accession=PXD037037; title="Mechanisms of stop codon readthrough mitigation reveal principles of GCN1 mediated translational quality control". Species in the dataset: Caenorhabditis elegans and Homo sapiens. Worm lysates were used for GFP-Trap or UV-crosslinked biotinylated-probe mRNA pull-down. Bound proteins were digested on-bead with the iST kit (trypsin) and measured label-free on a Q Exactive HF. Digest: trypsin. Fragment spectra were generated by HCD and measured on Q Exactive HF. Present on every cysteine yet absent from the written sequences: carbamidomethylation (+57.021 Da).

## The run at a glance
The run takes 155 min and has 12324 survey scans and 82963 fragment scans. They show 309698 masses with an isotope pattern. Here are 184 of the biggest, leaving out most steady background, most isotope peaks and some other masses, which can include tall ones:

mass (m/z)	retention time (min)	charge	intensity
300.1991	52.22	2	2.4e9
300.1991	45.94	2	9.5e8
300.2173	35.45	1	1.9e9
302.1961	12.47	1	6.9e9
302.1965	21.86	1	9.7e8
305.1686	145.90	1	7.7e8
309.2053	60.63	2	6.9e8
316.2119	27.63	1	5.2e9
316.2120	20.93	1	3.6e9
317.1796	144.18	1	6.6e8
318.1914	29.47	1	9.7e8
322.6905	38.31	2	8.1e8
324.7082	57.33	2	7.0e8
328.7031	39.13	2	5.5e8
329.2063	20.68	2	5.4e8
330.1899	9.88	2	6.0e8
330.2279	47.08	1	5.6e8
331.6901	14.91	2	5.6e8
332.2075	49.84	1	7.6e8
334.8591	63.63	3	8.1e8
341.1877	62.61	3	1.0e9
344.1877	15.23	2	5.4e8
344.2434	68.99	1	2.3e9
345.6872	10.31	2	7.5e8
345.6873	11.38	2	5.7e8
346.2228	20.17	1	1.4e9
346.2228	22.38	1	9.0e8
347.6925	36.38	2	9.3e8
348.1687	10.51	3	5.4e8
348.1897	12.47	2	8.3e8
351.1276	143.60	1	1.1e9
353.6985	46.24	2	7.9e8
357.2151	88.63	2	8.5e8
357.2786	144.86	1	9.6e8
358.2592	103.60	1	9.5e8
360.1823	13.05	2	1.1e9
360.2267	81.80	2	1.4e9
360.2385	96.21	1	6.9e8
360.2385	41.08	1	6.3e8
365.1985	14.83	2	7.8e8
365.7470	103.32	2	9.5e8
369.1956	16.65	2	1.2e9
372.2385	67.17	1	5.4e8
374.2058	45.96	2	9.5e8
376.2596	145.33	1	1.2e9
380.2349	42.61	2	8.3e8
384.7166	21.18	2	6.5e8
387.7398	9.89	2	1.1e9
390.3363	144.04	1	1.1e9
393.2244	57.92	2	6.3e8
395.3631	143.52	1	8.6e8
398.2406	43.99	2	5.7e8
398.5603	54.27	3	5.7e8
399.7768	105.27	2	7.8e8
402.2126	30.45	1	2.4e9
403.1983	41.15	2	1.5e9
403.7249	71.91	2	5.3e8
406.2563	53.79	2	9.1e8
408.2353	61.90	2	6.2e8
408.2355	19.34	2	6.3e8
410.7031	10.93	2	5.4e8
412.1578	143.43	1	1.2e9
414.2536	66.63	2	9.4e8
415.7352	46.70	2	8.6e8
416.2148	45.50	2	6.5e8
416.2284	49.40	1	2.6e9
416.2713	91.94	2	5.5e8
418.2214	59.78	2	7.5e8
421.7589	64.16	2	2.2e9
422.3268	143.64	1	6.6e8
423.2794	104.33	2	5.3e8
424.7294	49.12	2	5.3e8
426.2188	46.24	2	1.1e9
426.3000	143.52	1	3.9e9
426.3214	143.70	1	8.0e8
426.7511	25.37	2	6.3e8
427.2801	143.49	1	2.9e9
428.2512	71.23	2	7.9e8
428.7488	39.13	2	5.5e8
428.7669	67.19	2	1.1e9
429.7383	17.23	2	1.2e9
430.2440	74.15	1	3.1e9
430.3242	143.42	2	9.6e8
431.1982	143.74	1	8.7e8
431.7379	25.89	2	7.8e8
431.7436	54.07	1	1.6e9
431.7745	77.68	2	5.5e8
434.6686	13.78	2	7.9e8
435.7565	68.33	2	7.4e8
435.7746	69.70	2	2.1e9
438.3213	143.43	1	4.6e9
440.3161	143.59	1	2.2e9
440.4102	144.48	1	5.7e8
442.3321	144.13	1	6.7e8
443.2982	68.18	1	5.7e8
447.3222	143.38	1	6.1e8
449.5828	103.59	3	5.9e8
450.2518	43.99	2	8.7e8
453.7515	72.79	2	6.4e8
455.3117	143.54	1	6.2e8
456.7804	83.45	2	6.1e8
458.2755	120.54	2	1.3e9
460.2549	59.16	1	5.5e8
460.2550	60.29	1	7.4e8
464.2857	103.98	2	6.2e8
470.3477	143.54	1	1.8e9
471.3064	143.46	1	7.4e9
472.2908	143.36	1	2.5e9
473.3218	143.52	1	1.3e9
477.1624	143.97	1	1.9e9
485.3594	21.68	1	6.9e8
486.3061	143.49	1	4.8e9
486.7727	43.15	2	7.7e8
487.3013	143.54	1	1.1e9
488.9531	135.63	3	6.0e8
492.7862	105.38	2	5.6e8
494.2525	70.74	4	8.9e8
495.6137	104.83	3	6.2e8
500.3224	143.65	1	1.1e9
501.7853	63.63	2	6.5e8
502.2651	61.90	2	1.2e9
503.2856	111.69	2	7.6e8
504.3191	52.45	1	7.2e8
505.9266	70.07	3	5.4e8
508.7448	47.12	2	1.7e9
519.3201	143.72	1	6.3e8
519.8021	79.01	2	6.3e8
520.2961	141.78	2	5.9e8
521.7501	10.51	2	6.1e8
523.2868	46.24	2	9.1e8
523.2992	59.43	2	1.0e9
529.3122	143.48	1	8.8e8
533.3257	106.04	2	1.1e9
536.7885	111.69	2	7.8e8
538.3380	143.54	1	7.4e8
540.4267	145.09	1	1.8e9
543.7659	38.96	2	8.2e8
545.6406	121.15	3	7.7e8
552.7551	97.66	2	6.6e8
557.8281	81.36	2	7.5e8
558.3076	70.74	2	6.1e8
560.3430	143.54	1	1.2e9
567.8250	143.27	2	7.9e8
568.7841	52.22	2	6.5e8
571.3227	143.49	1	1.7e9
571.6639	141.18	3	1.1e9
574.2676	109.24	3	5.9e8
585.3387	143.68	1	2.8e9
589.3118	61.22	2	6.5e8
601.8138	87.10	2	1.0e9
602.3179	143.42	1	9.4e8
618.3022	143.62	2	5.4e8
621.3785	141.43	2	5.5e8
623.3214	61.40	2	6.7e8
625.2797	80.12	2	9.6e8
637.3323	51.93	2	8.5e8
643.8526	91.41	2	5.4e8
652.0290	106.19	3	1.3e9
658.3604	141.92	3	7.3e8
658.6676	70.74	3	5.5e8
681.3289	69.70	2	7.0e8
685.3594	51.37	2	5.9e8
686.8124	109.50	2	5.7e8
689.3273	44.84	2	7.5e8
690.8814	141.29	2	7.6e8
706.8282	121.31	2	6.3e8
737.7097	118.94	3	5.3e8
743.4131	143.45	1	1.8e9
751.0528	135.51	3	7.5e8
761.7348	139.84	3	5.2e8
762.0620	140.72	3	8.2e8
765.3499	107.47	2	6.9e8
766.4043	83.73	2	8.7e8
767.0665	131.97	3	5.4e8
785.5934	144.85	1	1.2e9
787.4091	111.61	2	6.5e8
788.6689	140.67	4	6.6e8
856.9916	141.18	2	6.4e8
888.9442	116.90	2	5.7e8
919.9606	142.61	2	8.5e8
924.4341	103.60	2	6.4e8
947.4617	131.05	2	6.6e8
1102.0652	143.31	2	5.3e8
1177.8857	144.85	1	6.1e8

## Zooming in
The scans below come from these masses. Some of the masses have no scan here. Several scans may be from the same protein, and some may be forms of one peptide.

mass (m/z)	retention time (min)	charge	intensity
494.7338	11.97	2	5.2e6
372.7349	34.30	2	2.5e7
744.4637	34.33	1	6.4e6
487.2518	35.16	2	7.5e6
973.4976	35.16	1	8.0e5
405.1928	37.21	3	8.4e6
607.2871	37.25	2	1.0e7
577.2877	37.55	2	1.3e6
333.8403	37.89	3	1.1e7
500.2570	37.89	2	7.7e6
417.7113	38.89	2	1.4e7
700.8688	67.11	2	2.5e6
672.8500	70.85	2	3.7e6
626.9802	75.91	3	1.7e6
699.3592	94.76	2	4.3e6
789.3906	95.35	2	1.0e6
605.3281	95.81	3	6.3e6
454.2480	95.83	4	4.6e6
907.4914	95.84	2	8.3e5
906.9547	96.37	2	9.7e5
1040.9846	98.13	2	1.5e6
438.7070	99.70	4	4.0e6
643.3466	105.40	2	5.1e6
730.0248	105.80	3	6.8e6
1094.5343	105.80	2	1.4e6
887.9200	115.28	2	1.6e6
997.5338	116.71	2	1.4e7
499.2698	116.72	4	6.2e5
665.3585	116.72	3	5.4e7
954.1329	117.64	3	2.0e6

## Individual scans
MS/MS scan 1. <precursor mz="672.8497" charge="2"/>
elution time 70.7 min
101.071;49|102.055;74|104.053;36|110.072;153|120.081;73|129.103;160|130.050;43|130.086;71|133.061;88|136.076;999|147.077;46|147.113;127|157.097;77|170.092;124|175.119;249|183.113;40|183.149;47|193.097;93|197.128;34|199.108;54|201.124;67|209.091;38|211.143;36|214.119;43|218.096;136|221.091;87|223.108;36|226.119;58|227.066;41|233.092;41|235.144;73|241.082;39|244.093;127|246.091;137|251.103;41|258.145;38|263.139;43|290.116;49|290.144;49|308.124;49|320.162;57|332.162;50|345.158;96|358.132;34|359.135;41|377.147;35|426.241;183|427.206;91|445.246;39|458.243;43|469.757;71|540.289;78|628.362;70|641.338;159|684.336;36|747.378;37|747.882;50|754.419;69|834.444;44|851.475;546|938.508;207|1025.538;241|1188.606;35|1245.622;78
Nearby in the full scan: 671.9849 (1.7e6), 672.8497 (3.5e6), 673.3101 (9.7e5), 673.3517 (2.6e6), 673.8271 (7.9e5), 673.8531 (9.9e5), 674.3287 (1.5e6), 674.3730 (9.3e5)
Shortlist:
#1 VGYSSPLTLHDR, probability 99%
Peak labels: 175.119 -> y1; 290.144 -> y2; 427.206 -> y3; 540.289 -> y4; 641.338 -> y5; 754.419 -> y6; 851.475 -> y7; 426.241 -> y7++; 938.508 -> y8; 469.757 -> y8++; 1025.538 -> y9; 1188.606 -> y10; 1245.622 -> y11; 157.097 -> b2; 320.162 -> b3; 834.444 -> y7-NH3; 129.103 -> a2; 183.149 -> int PL-CO; 193.097 -> int GY-CO; 211.143 -> int PL; 221.091 -> int GY; 223.108 -> int YS-CO; 233.092 -> int YS-H2O; 251.103 -> int YS; 290.116 -> int GYS-H2O; 308.124 -> int GYS; 110.072 -> immonium H; 136.076 -> immonium Y

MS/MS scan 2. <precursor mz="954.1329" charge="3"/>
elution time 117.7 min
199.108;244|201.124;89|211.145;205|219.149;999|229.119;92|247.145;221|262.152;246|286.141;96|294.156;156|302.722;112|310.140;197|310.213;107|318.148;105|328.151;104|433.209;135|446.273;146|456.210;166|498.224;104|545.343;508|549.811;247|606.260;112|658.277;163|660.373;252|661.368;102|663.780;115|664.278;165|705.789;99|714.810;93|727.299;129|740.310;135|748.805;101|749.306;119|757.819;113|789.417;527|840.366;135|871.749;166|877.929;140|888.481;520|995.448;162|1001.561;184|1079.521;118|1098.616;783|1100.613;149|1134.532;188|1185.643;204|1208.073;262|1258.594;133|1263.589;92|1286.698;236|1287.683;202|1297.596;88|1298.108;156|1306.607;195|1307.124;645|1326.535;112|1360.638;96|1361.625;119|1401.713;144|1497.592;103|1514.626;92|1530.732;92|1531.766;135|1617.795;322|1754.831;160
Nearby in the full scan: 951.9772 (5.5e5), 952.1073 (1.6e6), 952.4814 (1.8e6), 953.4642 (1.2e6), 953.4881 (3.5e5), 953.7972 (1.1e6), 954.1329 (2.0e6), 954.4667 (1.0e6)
Shortlist:
#1 FVPTEQSDSIHSEDTSPIVEDVAISR with an M+2 precursor, probability 95%
Peak labels: 262.152 -> y2; 446.273 -> y4; 545.343 -> y5; 660.373 -> y6; 789.417 -> y7; 888.481 -> y8; 1001.561 -> y9; 1098.616 -> y10; 549.811 -> y10++; 1185.643 -> y11; 1286.698 -> y12; 1401.713 -> y13; 1617.795 -> y15; 1754.831 -> y16; 877.929 -> y16++; 1306.607 -> y24++; 247.145 -> b2; 1134.532 -> y21-NH3++; 1297.596 -> y24-H2O++; 1298.108 -> y24-NH3++; 219.149 -> a2; 199.108 -> int PT; 201.124 -> int SI; 211.145 -> int PI; 229.119 -> int VE; 286.141 -> int TSP; 310.140 -> int PTE-H2O; 310.213 -> int PIV; 328.151 -> int PTE; 456.210 -> int PTEQ

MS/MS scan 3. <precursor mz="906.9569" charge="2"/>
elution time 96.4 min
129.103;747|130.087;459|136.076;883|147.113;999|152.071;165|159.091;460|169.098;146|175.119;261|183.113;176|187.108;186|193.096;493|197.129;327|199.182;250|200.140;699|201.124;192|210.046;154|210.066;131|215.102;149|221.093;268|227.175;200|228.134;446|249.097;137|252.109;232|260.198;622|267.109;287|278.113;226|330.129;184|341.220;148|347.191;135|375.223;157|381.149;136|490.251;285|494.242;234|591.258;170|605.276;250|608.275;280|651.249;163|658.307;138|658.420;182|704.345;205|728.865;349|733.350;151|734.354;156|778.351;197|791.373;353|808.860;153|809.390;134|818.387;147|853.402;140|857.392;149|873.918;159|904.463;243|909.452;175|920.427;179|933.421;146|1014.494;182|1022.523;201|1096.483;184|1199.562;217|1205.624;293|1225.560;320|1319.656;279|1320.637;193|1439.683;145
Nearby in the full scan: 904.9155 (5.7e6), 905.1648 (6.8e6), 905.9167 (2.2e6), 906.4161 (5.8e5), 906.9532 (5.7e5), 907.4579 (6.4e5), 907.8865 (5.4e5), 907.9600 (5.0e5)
Shortlist:
#1 NIEHNSTLLSVDDDLK, probability 99%
Peak labels: 147.113 -> y1; 260.198 -> y2; 375.223 -> y3; 490.251 -> y4; 605.276 -> y5; 704.345 -> y6; 791.373 -> y7; 904.463 -> y8; 1205.624 -> y11; 1319.656 -> y12; 728.865 -> y13++; 228.134 -> b2; 494.242 -> b4; 608.275 -> b5; 909.452 -> b8; 1022.523 -> b9; 129.103 -> y1-H2O; 130.087 -> y1-NH3; 1439.683 -> y13-NH3; 591.258 -> b5-NH3; 778.351 -> b7-H2O; 200.140 -> a2; 169.098 -> int SV-H2O; 183.113 -> int LS-H2O; 187.108 -> int SV; 199.182 -> int LL-CO; 201.124 -> int LS; 215.102 -> int VD; 227.175 -> int LL; 249.097 -> int EH-H2O; 252.109 -> int HN; 267.109 -> int EH; 330.129 -> int VDD; 381.149 -> int EHN

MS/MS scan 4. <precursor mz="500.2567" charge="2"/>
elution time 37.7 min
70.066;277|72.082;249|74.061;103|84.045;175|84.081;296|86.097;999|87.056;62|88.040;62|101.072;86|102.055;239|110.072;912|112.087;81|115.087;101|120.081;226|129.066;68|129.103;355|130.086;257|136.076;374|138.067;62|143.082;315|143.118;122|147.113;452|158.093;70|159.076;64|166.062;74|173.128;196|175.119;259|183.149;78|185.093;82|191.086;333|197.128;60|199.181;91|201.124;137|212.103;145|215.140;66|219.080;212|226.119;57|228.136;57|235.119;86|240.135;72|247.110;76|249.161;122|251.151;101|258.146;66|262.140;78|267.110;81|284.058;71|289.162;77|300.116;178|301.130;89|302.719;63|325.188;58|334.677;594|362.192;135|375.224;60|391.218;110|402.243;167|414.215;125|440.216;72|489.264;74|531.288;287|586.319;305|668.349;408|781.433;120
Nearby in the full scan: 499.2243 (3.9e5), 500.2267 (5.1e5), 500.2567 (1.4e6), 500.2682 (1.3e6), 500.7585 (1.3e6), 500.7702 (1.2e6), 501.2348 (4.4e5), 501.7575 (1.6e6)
Shortlist:
#1 SMIHELNR, probability 99%
Peak labels: 175.119 -> y1; 289.162 -> y2; 402.243 -> y3; 531.288 -> y4; 668.349 -> y5; 334.677 -> y5++; 781.433 -> y6; 391.218 -> y6++; 219.080 -> b2; 235.119 -> b4++; 158.093 -> y1-NH3; 191.086 -> a2; 228.136 -> int LN; 251.151 -> int IH; 267.110 -> int HE; 84.045 -> immonium E-H2O; 86.097 -> immonium L/I; 87.056 -> immonium N; 102.055 -> immonium E; 110.072 -> immonium H; 112.087 -> immonium R-NH3

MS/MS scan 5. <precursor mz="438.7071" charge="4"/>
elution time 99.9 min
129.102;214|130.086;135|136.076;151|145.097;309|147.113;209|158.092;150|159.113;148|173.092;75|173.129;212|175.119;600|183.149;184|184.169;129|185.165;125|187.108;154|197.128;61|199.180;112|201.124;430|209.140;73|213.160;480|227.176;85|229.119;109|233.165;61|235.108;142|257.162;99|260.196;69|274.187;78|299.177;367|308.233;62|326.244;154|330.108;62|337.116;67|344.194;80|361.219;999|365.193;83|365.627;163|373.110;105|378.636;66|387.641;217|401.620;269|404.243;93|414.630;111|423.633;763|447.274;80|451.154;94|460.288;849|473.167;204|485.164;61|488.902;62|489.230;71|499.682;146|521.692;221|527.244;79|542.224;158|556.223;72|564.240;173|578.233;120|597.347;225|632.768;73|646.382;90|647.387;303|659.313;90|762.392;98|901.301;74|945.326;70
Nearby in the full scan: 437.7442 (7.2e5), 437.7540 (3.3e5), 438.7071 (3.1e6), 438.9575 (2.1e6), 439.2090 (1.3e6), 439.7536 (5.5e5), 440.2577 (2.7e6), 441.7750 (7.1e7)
Shortlist: not identified

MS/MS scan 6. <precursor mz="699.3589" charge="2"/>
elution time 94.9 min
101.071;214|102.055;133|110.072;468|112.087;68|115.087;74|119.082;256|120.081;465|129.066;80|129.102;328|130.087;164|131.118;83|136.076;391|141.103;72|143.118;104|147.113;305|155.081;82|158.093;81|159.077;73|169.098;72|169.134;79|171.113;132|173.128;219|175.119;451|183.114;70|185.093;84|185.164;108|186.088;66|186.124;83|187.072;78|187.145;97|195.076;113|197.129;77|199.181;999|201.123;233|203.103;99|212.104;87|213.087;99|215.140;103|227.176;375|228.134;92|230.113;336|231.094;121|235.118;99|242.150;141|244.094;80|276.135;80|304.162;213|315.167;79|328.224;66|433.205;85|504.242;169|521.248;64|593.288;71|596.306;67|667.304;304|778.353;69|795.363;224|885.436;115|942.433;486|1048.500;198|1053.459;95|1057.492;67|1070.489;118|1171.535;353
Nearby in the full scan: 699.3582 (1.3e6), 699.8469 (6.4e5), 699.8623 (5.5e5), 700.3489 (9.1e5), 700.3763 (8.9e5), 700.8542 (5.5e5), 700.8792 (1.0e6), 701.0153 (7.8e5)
Shortlist:
#1 LLTQFQYAEER, probability 99%
Peak labels: 175.119 -> y1; 304.162 -> y2; 433.205 -> y3; 504.242 -> y4; 667.304 -> y5; 795.363 -> y6; 942.433 -> y7; 1070.489 -> y8; 1171.535 -> y9; 227.176 -> b2; 328.224 -> b3; 158.093 -> y1-NH3; 1053.459 -> y8-NH3; 199.181 -> a2; 187.145 -> int LT-CO; 197.129 -> int LT-H2O; 212.104 -> int TQ-H2O; 215.140 -> int LT; 230.113 -> int TQ; 276.135 -> int QF; 101.071 -> immonium Q; 102.055 -> immonium E; 112.087 -> immonium R-NH3; 120.081 -> immonium F; 136.076 -> immonium Y

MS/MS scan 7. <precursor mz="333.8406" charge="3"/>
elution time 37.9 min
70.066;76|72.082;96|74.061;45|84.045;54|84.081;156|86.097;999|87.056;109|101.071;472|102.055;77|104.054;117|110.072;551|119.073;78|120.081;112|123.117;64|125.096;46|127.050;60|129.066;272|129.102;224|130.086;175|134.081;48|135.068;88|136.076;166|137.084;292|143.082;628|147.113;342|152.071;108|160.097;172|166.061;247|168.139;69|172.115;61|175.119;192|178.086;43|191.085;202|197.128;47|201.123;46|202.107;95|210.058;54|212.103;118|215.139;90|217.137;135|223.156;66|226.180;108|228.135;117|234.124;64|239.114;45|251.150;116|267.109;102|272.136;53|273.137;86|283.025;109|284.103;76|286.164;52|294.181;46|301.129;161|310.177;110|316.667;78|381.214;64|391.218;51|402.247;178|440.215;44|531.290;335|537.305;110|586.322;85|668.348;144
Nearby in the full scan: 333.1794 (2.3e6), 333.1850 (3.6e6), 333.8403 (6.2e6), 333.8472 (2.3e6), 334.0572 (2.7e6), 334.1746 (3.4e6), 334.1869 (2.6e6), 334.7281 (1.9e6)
The same neutral mass as scan 4, in a different charge state and at about the same time. Shared peaks include that scan's y1, y3, y4, y5 and y6++.
Shortlist:
#1 SMIHELNR, probability 99%
Peak labels: 175.119 -> y1; 402.247 -> y3; 531.290 -> y4; 668.348 -> y5; 391.218 -> y6++; 272.136 -> y2-NH3; 191.085 -> a2; 84.045 -> immonium E-H2O; 86.097 -> immonium L/I; 87.056 -> immonium N; 102.055 -> immonium E; 104.054 -> immonium M; 110.072 -> immonium H

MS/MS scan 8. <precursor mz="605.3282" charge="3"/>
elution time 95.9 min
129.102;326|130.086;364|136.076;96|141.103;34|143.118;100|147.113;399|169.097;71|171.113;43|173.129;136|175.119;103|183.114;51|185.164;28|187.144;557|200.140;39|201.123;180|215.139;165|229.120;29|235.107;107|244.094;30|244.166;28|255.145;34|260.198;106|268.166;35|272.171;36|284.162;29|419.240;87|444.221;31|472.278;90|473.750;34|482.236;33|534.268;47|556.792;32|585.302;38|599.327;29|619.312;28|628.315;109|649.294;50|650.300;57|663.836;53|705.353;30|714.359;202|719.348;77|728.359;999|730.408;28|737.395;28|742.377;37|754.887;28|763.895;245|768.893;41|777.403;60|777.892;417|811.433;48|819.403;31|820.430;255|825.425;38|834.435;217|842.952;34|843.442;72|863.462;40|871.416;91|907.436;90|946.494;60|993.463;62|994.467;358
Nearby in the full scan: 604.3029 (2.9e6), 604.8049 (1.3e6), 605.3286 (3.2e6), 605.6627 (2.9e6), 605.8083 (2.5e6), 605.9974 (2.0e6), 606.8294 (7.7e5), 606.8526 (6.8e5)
Shortlist:
#1 EVDRLEELRDAEVLK, probability 99%
Peak labels: 147.113 -> y1; 260.198 -> y2; 472.278 -> y8++; 229.120 -> b2; 742.377 -> b6; 871.416 -> b7; 628.315 -> b10++; 663.836 -> b11++; 728.359 -> b12++; 777.892 -> b13++; 834.435 -> b14++; 129.102 -> y1-H2O; 130.086 -> y1-NH3; 482.236 -> b4-H2O; 619.312 -> b10-H2O++; 719.348 -> b12-H2O++; 768.893 -> b13-H2O++; 825.425 -> b14-H2O++; 201.123 -> a2; 599.327 -> precursor-H2O+++

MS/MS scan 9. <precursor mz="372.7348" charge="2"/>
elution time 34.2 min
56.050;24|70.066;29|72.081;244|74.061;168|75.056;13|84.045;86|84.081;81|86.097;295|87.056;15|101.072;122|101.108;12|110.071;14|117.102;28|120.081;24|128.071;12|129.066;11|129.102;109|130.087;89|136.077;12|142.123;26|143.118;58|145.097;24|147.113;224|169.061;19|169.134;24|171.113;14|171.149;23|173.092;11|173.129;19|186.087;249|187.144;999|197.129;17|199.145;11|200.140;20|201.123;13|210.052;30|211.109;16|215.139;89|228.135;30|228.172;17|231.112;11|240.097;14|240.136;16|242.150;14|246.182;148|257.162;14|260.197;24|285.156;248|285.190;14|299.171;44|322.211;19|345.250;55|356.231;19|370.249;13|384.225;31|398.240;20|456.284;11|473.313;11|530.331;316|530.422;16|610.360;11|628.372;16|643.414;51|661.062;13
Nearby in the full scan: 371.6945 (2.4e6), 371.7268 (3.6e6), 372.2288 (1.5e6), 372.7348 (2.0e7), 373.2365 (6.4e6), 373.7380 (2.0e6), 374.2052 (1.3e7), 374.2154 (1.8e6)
Shortlist:
#1 TLGQVVK, probability 99%
Peak labels: 147.113 -> y1; 246.182 -> y2; 345.250 -> y3; 473.313 -> y4; 530.331 -> y5; 643.414 -> y6; 322.211 -> y6++; 215.139 -> b2; 129.102 -> y1-H2O; 130.087 -> y1-NH3; 228.172 -> y2-H2O; 456.284 -> y4-NH3; 197.129 -> b2-H2O; 74.061 -> a1; 187.144 -> a2; 143.118 -> int LG-CO; 171.113 -> int LG; 171.149 -> int VV-CO; 186.087 -> int GQ; 199.145 -> int VV; 200.140 -> int QV-CO; 228.135 -> int QV; 285.156 -> int GQV; 299.171 -> int LGQ; 384.225 -> int GQVV; 398.240 -> int LGQV; 72.081 -> immonium V; 84.045 -> immonium Q-NH3; 84.081 -> immonium K-NH3; 86.097 -> immonium L/I; 101.072 -> immonium Q; 101.108 -> immonium K

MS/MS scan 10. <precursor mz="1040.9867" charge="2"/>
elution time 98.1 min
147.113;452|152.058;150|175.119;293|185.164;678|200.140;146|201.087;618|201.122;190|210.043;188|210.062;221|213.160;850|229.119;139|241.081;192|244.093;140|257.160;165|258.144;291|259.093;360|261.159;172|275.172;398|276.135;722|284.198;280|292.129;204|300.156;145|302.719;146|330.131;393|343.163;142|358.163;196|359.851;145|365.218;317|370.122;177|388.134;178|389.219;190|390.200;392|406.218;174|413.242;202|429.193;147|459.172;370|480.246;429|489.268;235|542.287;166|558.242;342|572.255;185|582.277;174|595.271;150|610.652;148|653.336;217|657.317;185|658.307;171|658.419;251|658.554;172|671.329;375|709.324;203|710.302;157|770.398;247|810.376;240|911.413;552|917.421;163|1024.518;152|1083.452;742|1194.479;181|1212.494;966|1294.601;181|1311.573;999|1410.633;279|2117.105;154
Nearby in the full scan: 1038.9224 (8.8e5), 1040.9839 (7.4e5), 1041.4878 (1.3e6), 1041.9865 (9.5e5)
Shortlist:
#1 LVAEEEVVEGDTTNDDFAK, probability 99%
Peak labels: 147.113 -> y1; 365.218 -> y3; 480.246 -> y4; 595.271 -> y5; 709.324 -> y6; 810.376 -> y7; 911.413 -> y8; 1083.452 -> y10; 1212.494 -> y11; 1311.573 -> y12; 1410.633 -> y13; 213.160 -> b2; 284.198 -> b3; 413.242 -> b4; 542.287 -> b5; 671.329 -> b6; 770.398 -> b7; 200.140 -> y2-H2O; 201.122 -> y2-NH3; 1194.479 -> y11-H2O; 185.164 -> a2; 201.087 -> int AE; 229.119 -> int EV; 241.081 -> int EE-H2O; 259.093 -> int EE; 300.156 -> int VAE; 330.131 -> int AEE; 358.163 -> int EEV; 370.122 -> int EEE-H2O; 388.134 -> int EEE; 459.172 -> int AEEE

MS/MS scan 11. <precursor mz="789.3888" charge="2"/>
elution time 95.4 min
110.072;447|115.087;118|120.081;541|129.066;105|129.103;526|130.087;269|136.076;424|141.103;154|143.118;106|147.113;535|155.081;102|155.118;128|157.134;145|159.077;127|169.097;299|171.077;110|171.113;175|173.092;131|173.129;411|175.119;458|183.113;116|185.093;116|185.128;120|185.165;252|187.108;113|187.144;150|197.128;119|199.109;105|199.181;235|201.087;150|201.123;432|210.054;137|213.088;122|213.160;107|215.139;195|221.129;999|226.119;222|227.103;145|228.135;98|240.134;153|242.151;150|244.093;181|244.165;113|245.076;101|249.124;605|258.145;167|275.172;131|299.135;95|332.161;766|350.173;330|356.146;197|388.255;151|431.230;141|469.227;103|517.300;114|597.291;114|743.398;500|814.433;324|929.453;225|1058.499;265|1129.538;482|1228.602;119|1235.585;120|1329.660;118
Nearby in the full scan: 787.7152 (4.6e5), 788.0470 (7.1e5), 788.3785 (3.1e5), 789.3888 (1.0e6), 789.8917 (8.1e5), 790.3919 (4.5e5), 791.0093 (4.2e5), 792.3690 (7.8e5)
Shortlist:
#1 TFTVAEDAPEELQK, probability 99%
Peak labels: 147.113 -> y1; 275.172 -> y2; 388.255 -> y3; 517.300 -> y4; 743.398 -> y6; 814.433 -> y7; 929.453 -> y8; 1058.499 -> y9; 1129.538 -> y10; 1228.602 -> y11; 1329.660 -> y12; 249.124 -> b2; 350.173 -> b3; 129.103 -> y1-H2O; 130.087 -> y1-NH3; 258.145 -> y2-NH3; 332.161 -> b3-H2O; 431.230 -> b4-H2O; 221.129 -> a2; 141.103 -> int AP-CO; 143.118 -> int VA-CO; 169.097 -> int AP; 171.113 -> int VA; 173.092 -> int AE-CO; 173.129 -> int TV-CO; 183.113 -> int TV-H2O; 199.109 -> int PE-CO; 201.087 -> int AE; 201.123 -> int TV; 227.103 -> int PE; 242.151 -> int LQ; 245.076 -> int ED; 356.146 -> int PEE; 469.227 -> int PEEL; 597.291 -> int PEELQ; 120.081 -> immonium F

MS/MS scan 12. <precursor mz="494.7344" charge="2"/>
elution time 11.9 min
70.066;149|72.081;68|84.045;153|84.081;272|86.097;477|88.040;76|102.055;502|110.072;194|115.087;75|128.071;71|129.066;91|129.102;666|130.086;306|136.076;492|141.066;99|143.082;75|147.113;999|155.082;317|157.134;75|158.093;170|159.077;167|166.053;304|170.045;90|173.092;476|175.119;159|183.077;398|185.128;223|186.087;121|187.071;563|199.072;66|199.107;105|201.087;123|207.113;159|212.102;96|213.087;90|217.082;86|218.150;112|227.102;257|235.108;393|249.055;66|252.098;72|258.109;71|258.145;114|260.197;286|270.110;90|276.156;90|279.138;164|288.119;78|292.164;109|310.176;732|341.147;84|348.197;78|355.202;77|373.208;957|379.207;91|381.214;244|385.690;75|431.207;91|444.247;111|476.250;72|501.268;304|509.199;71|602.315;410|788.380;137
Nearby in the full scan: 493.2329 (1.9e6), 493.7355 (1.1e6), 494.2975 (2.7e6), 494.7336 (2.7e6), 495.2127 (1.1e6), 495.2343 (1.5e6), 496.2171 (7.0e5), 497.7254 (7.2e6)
Shortlist:
#1 EAGETGAPEK, probability 99%
Peak labels: 147.113 -> y1; 276.156 -> y2; 373.208 -> y3; 444.247 -> y4; 501.268 -> y5; 602.315 -> y6; 788.380 -> y8; 201.087 -> b2; 258.109 -> b3; 129.102 -> y1-H2O; 130.086 -> y1-NH3; 258.145 -> y2-H2O; 355.202 -> y3-H2O; 385.690 -> y8-H2O++; 183.077 -> b2-H2O; 102.055 -> a1; 173.092 -> a2; 270.110 -> int GET-H2O; 288.119 -> int GET; 70.066 -> immonium P; 84.045 -> immonium E-H2O; 84.081 -> immonium K-NH3

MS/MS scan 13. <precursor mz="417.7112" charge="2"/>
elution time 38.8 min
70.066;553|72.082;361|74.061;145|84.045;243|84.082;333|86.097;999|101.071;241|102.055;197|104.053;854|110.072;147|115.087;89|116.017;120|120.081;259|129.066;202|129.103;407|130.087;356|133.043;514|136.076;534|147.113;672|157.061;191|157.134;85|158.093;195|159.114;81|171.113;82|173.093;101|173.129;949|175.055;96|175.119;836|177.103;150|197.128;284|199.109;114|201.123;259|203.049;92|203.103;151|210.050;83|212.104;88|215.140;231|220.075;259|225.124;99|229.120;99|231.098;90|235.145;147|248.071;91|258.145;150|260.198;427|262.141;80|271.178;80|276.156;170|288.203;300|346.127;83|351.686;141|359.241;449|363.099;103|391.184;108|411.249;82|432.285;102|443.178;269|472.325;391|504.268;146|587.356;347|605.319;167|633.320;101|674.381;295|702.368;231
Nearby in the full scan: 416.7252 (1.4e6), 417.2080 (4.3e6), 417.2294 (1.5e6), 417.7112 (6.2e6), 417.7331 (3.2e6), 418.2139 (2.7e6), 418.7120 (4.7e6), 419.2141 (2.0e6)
Shortlist:
#1 CSDIALR, probability 99%
Peak labels: 175.119 -> y1; 288.203 -> y2; 359.241 -> y3; 472.325 -> y4; 587.356 -> y5; 674.381 -> y6; 248.071 -> b2; 363.099 -> b3; 158.093 -> y1-NH3; 271.178 -> y2-NH3; 133.043 -> a1; 220.075 -> a2; 86.097 -> immonium L/I

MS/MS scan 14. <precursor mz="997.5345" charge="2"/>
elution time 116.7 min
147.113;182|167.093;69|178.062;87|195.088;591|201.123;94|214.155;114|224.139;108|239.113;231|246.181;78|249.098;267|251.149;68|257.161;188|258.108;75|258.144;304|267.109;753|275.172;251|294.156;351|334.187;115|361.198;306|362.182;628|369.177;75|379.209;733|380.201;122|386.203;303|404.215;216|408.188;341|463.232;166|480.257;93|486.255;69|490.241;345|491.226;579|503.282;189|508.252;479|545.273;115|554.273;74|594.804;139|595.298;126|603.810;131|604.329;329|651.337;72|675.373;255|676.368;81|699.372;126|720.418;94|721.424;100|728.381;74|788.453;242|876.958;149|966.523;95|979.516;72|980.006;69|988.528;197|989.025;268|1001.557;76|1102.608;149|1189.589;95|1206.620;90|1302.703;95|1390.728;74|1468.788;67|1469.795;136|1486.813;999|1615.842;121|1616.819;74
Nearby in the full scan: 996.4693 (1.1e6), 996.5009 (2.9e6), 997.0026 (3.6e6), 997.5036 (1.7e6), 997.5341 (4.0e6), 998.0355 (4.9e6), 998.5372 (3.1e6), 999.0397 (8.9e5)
Shortlist:
#1 QLHEPSTVTNVLATVEQK, probability 99%
Peak labels: 147.113 -> y1; 275.172 -> y2; 404.215 -> y3; 503.282 -> y4; 604.329 -> y5; 675.373 -> y6; 788.453 -> y7; 1001.557 -> y9; 1102.608 -> y10; 1486.813 -> y14; 1615.842 -> y15; 876.958 -> y16++; 379.209 -> b3; 508.252 -> b4; 554.273 -> b10++; 1206.620 -> b11; 603.810 -> b11++; 1390.728 -> b13; 257.161 -> y2-H2O; 258.144 -> y2-NH3; 386.203 -> y3-H2O; 486.255 -> y4-NH3; 1468.788 -> y14-H2O; 1469.795 -> y14-NH3; 224.139 -> b2-H2O; 361.198 -> b3-H2O; 362.182 -> b3-NH3; 490.241 -> b4-H2O; 491.226 -> b4-NH3; 545.273 -> b10-H2O++; 1189.589 -> b11-NH3; 594.804 -> b11-H2O++; 595.298 -> b11-NH3++; 214.155 -> a2; 480.257 -> a4; 988.528 -> precursor-H2O++; 989.025 -> precursor-NH3++; 201.123 -> int TV; 239.113 -> int HE-CO; 249.098 -> int HE-H2O; 251.149 -> int LH; 258.108 -> int EQ; 267.109 -> int HE

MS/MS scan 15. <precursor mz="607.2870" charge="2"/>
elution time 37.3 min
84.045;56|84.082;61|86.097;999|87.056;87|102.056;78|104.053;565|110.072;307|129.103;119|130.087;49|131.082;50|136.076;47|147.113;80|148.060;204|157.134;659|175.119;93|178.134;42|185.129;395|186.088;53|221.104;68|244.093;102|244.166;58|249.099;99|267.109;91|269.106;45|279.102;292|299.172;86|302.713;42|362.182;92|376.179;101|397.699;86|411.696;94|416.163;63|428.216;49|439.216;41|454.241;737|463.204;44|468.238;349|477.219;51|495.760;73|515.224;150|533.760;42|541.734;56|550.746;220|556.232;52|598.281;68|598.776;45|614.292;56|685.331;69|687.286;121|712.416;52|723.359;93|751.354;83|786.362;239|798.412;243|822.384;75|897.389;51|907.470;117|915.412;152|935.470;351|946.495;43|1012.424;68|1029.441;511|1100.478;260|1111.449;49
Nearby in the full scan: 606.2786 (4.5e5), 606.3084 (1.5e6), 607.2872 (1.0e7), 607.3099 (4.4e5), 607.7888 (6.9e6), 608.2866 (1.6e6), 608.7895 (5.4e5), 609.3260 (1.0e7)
Shortlist:
#1 LANEVRDHME, probability 99%
Peak labels: 148.060 -> y1; 279.102 -> y2; 416.163 -> y3; 687.286 -> y5; 786.362 -> y6; 915.412 -> y7; 1029.441 -> y8; 515.224 -> y8++; 1100.478 -> y9; 550.746 -> y9++; 185.129 -> b2; 299.172 -> b3; 428.216 -> b4; 798.412 -> b7; 935.470 -> b8; 468.238 -> b8++; 533.760 -> b9++; 897.389 -> y7-H2O; 1012.424 -> y8-NH3; 541.734 -> y9-H2O++; 157.134 -> a2; 907.470 -> a8; 598.281 -> precursor-H2O++; 598.776 -> precursor-NH3++; 186.088 -> int AN; 244.093 -> int NE; 269.106 -> int HM; 84.045 -> immonium E-H2O; 86.097 -> immonium L/I; 87.056 -> immonium N; 102.056 -> immonium E; 104.053 -> immonium M; 110.072 -> immonium H

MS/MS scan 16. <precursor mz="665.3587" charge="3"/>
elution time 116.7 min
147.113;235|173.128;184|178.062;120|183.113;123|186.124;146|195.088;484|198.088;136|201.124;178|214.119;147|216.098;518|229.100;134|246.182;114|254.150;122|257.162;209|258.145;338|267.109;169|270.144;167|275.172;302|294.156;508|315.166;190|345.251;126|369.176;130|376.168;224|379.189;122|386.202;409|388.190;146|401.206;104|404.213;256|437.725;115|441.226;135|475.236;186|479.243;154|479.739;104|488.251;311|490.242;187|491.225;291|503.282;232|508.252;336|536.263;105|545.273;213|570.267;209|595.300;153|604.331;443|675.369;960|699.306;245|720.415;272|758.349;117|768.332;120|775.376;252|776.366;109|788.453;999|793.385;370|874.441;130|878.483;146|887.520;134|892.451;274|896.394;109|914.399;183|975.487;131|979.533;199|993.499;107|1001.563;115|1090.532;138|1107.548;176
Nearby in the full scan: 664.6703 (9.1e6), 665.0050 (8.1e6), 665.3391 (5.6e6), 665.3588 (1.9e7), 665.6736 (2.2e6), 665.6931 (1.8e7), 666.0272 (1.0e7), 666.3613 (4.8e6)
The same neutral mass as scan 14, in a different charge state and at about the same time. Recurring here: that scan's y1, y2, y3, y4, y5, y6, y7 and y9.
Shortlist:
#1 QLHEPSTVTNVLATVEQK, probability 99%
Peak labels: 147.113 -> y1; 275.172 -> y2; 404.213 -> y3; 503.282 -> y4; 604.331 -> y5; 675.369 -> y6; 788.453 -> y7; 887.520 -> y8; 1001.563 -> y9; 508.252 -> b4; 793.385 -> b7; 892.451 -> b8; 993.499 -> b9; 1107.548 -> b10; 257.162 -> y2-H2O; 258.145 -> y2-NH3; 386.202 -> y3-H2O; 490.242 -> b4-H2O; 491.225 -> b4-NH3; 775.376 -> b7-H2O; 388.190 -> b7-H2O++; 874.441 -> b8-H2O; 437.725 -> b8-H2O++; 975.487 -> b9-H2O; 488.251 -> b9-H2O++; 545.273 -> b10-H2O++; 595.300 -> b11-NH3++; 173.128 -> int TV-CO; 183.113 -> int TV-H2O; 186.124 -> int NV-CO; 198.088 -> int TN-H2O; 201.124 -> int TV; 214.119 -> int NV; 216.098 -> int TN; 267.109 -> int HE; 315.166 -> int VTN; 401.206 -> int ATVE
Likely co-fragmented peptide: GHVFEESQVTGTPMFVVK/3 at m/z 664.67, with 195.088 -> b2; 246.182 -> y2; 294.156 -> b3; 345.251 -> y3; 441.226 -> b4; 570.267 -> b5; 699.306 -> b6; 720.415 -> y6; 878.483 -> y8; 914.399 -> b8; 979.533 -> y9

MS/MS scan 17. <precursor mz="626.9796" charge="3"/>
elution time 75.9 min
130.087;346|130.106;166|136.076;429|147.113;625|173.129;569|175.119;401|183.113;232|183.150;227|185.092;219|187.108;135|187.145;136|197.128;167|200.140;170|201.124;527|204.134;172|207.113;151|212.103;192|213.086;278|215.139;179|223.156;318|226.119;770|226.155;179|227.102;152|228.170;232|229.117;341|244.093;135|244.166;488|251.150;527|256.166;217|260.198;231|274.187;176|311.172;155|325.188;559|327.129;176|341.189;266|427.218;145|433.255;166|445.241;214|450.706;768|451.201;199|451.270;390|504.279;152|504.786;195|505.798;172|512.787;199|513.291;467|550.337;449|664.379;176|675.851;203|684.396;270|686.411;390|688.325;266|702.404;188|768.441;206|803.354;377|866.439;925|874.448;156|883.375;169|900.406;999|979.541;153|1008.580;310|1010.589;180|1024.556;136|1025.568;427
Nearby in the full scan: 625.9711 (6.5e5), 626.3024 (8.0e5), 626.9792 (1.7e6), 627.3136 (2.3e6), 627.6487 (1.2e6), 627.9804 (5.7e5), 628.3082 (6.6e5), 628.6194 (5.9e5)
Shortlist:
#1 HISLVNSDIPDNESNPK, probability 99%
Peak labels: 147.113 -> y1; 244.166 -> y2; 445.241 -> y4; 688.325 -> y6; 803.354 -> y7; 900.406 -> y8; 450.706 -> y8++; 251.150 -> b2; 451.270 -> b4; 550.337 -> b5; 664.379 -> b6; 866.439 -> b8; 130.087 -> y1-NH3; 226.155 -> y2-H2O; 883.375 -> y8-NH3; 433.255 -> b4-H2O; 223.156 -> a2; 327.129 -> int PDN

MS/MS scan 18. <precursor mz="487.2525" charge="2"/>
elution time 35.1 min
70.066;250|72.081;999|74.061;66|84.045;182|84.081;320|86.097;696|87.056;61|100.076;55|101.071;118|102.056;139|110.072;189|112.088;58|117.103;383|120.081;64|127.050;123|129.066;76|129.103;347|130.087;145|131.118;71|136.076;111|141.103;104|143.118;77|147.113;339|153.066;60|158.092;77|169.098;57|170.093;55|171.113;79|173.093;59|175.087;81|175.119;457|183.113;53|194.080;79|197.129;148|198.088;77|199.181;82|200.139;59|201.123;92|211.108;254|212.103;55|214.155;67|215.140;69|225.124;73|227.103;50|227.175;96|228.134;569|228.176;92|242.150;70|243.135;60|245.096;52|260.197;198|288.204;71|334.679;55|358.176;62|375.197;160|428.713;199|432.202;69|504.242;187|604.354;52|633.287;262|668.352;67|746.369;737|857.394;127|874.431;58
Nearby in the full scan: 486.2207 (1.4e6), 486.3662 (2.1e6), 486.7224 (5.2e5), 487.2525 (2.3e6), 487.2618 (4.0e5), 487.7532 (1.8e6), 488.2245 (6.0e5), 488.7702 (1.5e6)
Shortlist:
#1 VQLEEAER, probability 99%
Peak labels: 175.119 -> y1; 375.197 -> y3; 504.242 -> y4; 633.287 -> y5; 746.369 -> y6; 874.431 -> y7; 228.134 -> b2; 158.092 -> y1-NH3; 358.176 -> y3-NH3; 857.394 -> y7-NH3; 428.713 -> y7-H2O++; 211.108 -> b2-NH3; 200.139 -> a2; 214.155 -> int QL-CO; 215.140 -> int LE-CO; 225.124 -> int LE-H2O; 242.150 -> int QL; 243.135 -> int LE; 72.081 -> immonium V; 84.045 -> immonium E-H2O; 86.097 -> immonium L/I; 101.071 -> immonium Q; 102.056 -> immonium E; 112.088 -> immonium R-NH3

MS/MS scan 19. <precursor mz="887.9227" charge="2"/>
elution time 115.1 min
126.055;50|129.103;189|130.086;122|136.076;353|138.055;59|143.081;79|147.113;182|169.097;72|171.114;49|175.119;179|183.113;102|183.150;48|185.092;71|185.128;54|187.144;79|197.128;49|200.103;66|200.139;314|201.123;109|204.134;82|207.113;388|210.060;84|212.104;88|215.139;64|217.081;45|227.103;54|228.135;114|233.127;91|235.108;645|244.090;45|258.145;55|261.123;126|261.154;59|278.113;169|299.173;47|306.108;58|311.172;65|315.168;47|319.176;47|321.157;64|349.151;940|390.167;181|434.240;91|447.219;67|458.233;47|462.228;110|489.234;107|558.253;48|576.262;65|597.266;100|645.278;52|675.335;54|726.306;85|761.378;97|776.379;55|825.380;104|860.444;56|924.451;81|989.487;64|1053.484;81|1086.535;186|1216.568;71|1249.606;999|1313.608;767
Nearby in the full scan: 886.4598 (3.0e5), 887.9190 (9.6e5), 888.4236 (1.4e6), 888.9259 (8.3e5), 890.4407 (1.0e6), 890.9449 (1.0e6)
Shortlist:
#1 AYNIPYEVVETSM[Oxidation]SR, probability 99%
Peak labels: 175.119 -> y1; 597.266 -> y5; 726.306 -> y6; 825.380 -> y7; 924.451 -> y8; 1053.484 -> y9; 1216.568 -> y10; 1313.608 -> y11; 235.108 -> b2; 349.151 -> b3; 462.228 -> b4; 761.378 -> y7-CH4SO; 860.444 -> y8-CH4SO; 989.487 -> y9-CH4SO; 1249.606 -> y11-CH4SO; 207.113 -> a2; 321.157 -> a3; 434.240 -> a4; 200.139 -> int NI-CO; 228.135 -> int NI; 233.127 -> int PY-CO; 261.123 -> int PY; 278.113 -> int YN; 390.167 -> int PYE; 489.234 -> int PYEV; 136.076 -> immonium Y

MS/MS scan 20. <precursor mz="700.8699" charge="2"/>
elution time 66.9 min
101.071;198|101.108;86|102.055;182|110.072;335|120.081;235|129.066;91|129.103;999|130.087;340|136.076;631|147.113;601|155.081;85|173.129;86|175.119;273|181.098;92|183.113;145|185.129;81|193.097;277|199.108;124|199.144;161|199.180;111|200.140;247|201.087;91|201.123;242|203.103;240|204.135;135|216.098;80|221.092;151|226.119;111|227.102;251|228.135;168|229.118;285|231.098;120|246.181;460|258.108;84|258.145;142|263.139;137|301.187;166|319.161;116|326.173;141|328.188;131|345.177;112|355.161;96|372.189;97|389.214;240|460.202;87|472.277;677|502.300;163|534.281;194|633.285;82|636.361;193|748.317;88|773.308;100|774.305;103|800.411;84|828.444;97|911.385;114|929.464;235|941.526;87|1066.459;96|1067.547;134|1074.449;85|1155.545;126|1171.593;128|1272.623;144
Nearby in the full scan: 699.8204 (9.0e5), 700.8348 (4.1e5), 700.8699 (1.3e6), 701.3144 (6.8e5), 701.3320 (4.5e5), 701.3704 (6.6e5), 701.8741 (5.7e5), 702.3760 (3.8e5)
Shortlist:
#1 KTDDLNLEPEVK, probability 99%
Peak labels: 147.113 -> y1; 246.181 -> y2; 472.277 -> y4; 828.444 -> y7; 941.526 -> y8; 1171.593 -> y10; 1272.623 -> y11; 345.177 -> b3; 460.202 -> b4; 800.411 -> b7; 929.464 -> b8; 1155.545 -> b10; 129.103 -> y1-H2O; 130.087 -> y1-NH3; 101.108 -> a1; 326.173 -> int PEV; 102.055 -> immonium E

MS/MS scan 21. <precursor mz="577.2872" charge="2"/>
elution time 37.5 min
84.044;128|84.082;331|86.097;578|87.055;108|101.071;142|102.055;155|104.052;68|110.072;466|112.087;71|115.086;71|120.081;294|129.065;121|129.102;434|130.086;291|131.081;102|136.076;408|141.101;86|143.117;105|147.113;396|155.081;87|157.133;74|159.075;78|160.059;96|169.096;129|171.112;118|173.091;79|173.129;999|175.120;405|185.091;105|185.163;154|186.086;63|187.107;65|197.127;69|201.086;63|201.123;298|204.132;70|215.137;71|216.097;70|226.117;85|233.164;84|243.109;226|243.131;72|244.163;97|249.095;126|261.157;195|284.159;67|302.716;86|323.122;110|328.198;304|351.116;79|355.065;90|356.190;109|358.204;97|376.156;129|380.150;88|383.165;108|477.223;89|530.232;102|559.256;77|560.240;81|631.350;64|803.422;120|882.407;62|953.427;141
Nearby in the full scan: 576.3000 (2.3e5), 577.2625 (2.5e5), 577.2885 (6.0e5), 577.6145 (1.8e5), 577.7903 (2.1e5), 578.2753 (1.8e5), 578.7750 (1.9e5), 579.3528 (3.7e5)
Shortlist:
#1 SIASSHFYNK, probability 30%
Peak labels: 147.113 -> y1; 261.157 -> y2; 882.407 -> y7; 477.223 -> y8++; 201.123 -> b2; 129.102 -> y1-H2O; 130.086 -> y1-NH3; 173.129 -> a2; 244.163 -> a3; 131.081 -> int AS-CO; 159.075 -> int AS; 383.165 -> int ASSH; 84.082 -> immonium K-NH3; 86.097 -> immonium L/I; 87.055 -> immonium N; 110.072 -> immonium H; 120.081 -> immonium F; 136.076 -> immonium Y

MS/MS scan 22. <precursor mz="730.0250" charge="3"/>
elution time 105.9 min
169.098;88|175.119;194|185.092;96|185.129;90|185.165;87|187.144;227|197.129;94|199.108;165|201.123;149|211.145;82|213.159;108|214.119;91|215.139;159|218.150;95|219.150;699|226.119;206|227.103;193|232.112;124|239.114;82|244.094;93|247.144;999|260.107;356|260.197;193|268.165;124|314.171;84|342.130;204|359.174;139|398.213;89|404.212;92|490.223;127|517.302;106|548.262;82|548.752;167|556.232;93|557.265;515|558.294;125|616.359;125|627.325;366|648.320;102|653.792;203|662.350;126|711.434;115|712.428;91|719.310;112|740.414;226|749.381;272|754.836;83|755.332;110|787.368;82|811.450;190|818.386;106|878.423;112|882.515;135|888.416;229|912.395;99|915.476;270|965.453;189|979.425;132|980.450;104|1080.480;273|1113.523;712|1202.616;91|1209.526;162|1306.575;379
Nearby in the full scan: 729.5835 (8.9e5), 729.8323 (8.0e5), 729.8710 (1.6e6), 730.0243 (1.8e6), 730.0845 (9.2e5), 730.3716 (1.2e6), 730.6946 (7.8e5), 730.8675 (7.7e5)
Shortlist:
#1 HTALFGIAAPEDSESSTEVAR, probability 99%
Peak labels: 175.119 -> y1; 662.350 -> y6; 749.381 -> y7; 878.423 -> y8; 965.453 -> y9; 1080.480 -> y10; 1209.526 -> y11; 1306.575 -> y12; 653.792 -> y12++; 239.114 -> b2; 627.325 -> b6; 740.414 -> b7; 811.450 -> b8; 558.294 -> y5-NH3; 342.130 -> int PED

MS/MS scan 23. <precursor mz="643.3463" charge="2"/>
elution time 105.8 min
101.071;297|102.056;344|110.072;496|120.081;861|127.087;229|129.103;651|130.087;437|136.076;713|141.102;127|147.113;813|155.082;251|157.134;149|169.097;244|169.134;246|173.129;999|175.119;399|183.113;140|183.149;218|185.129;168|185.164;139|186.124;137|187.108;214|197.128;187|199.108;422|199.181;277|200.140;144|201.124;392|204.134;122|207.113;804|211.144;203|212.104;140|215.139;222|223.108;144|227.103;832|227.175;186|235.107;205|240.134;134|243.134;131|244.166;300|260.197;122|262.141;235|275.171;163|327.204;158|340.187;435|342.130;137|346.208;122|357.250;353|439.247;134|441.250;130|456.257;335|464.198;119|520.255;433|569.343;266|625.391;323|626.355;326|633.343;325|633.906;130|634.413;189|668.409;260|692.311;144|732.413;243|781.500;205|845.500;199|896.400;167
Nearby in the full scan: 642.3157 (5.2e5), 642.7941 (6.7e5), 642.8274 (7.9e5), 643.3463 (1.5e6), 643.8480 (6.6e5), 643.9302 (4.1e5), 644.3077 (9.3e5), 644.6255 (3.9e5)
Shortlist:
#1 VDPELVLPTM[Oxidation]R, probability 90%
Peak labels: 175.119 -> y1; 520.255 -> y4; 633.343 -> y5; 732.413 -> y6; 845.500 -> y7; 456.257 -> y4-CH4SO; 569.343 -> y5-CH4SO; 668.409 -> y6-CH4SO; 781.500 -> y7-CH4SO; 187.108 -> a2; 102.056 -> immonium E

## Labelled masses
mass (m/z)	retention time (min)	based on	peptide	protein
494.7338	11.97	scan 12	EAGETGAPEK	hars-1
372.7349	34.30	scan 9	TLGQVVK	acs-4
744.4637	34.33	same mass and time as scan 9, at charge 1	TLGQVVK	acs-4
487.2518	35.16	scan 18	VQLEEAER	stim-1
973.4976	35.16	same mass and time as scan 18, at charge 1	VQLEEAER	stim-1
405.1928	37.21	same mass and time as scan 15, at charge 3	LANEVRDHME	yop-1
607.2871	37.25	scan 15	LANEVRDHME	yop-1
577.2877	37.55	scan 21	SIASSHFYNK (only a guess)	stim-1, if the peptide is right
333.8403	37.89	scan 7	SMIHELNR	sec-61.a
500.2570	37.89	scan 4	SMIHELNR	sec-61.a
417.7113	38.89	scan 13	CSDIALR	acs-4
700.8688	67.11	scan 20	KTDDLNLEPEVK	thoc-5
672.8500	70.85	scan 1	VGYSSPLTLHDR	acs-4
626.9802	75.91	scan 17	HISLVNSDIPDNESNPK	sec-16a.2
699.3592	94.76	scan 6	LLTQFQYAEER	hars-1
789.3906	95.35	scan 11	TFTVAEDAPEELQK	hcp-4
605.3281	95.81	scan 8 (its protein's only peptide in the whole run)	EVDRLEELRDAEVLK	lev-11 (rests on one peptide)
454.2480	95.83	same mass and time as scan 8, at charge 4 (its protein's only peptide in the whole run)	EVDRLEELRDAEVLK	lev-11 (rests on one peptide)
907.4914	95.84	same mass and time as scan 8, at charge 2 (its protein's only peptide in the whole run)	EVDRLEELRDAEVLK	lev-11 (rests on one peptide)
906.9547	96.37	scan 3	NIEHNSTLLSVDDDLK	prp-18
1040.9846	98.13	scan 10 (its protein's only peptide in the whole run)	LVAEEEVVEGDTTNDDFAK	dct-6 (rests on one peptide)
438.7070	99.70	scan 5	unknown	-
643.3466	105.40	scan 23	VDPELVLPTM[Oxidation]R	top-3b
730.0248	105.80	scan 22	HTALFGIAAPEDSESSTEVAR	thoc-5
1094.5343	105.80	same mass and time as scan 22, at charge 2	HTALFGIAAPEDSESSTEVAR	thoc-5
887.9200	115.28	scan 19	AYNIPYEVVETSM[Oxidation]SR	cdr-4
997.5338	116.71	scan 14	QLHEPSTVTNVLATVEQK	yop-1
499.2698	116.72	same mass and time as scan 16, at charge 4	QLHEPSTVTNVLATVEQK	yop-1
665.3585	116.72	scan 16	QLHEPSTVTNVLATVEQK	yop-1
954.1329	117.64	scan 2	FVPTEQSDSIHSEDTSPIVEDVAISR with an M+2 precursor	stim-1

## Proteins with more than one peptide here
- Scans 1, 9 and 13: 3 peptides of long-chain-fatty-acid--CoA ligase (acs-4, Q20121). These scans cover residues 15-21, 358-369 and 512-518 of its 731 residues.
- Scans 2 and 18: 2 peptides of Stromal interaction molecule 1 (stim-1, G5EF60). These scans cover residues 268-275 and 451-476 of its 530 residues. Scan 21 may belong here too.
- Scans 6 and 12: 2 peptides of Histidine--tRNA ligase (hars-1, P34183). These scans cover residues 47-56 and 464-474 of its 521 residues.
- Scans 14, 15 and 16: 2 peptides of Receptor expression-enhancing protein (yop-1, Q9N4G8). These scans cover residues 17-34 and 174-183 of its 183 residues.
- Scans 20 and 22: 2 peptides of THO complex subunit 5 (thoc-5, C2BR94). These scans cover residues 475-486 and 546-566 of its 599 residues.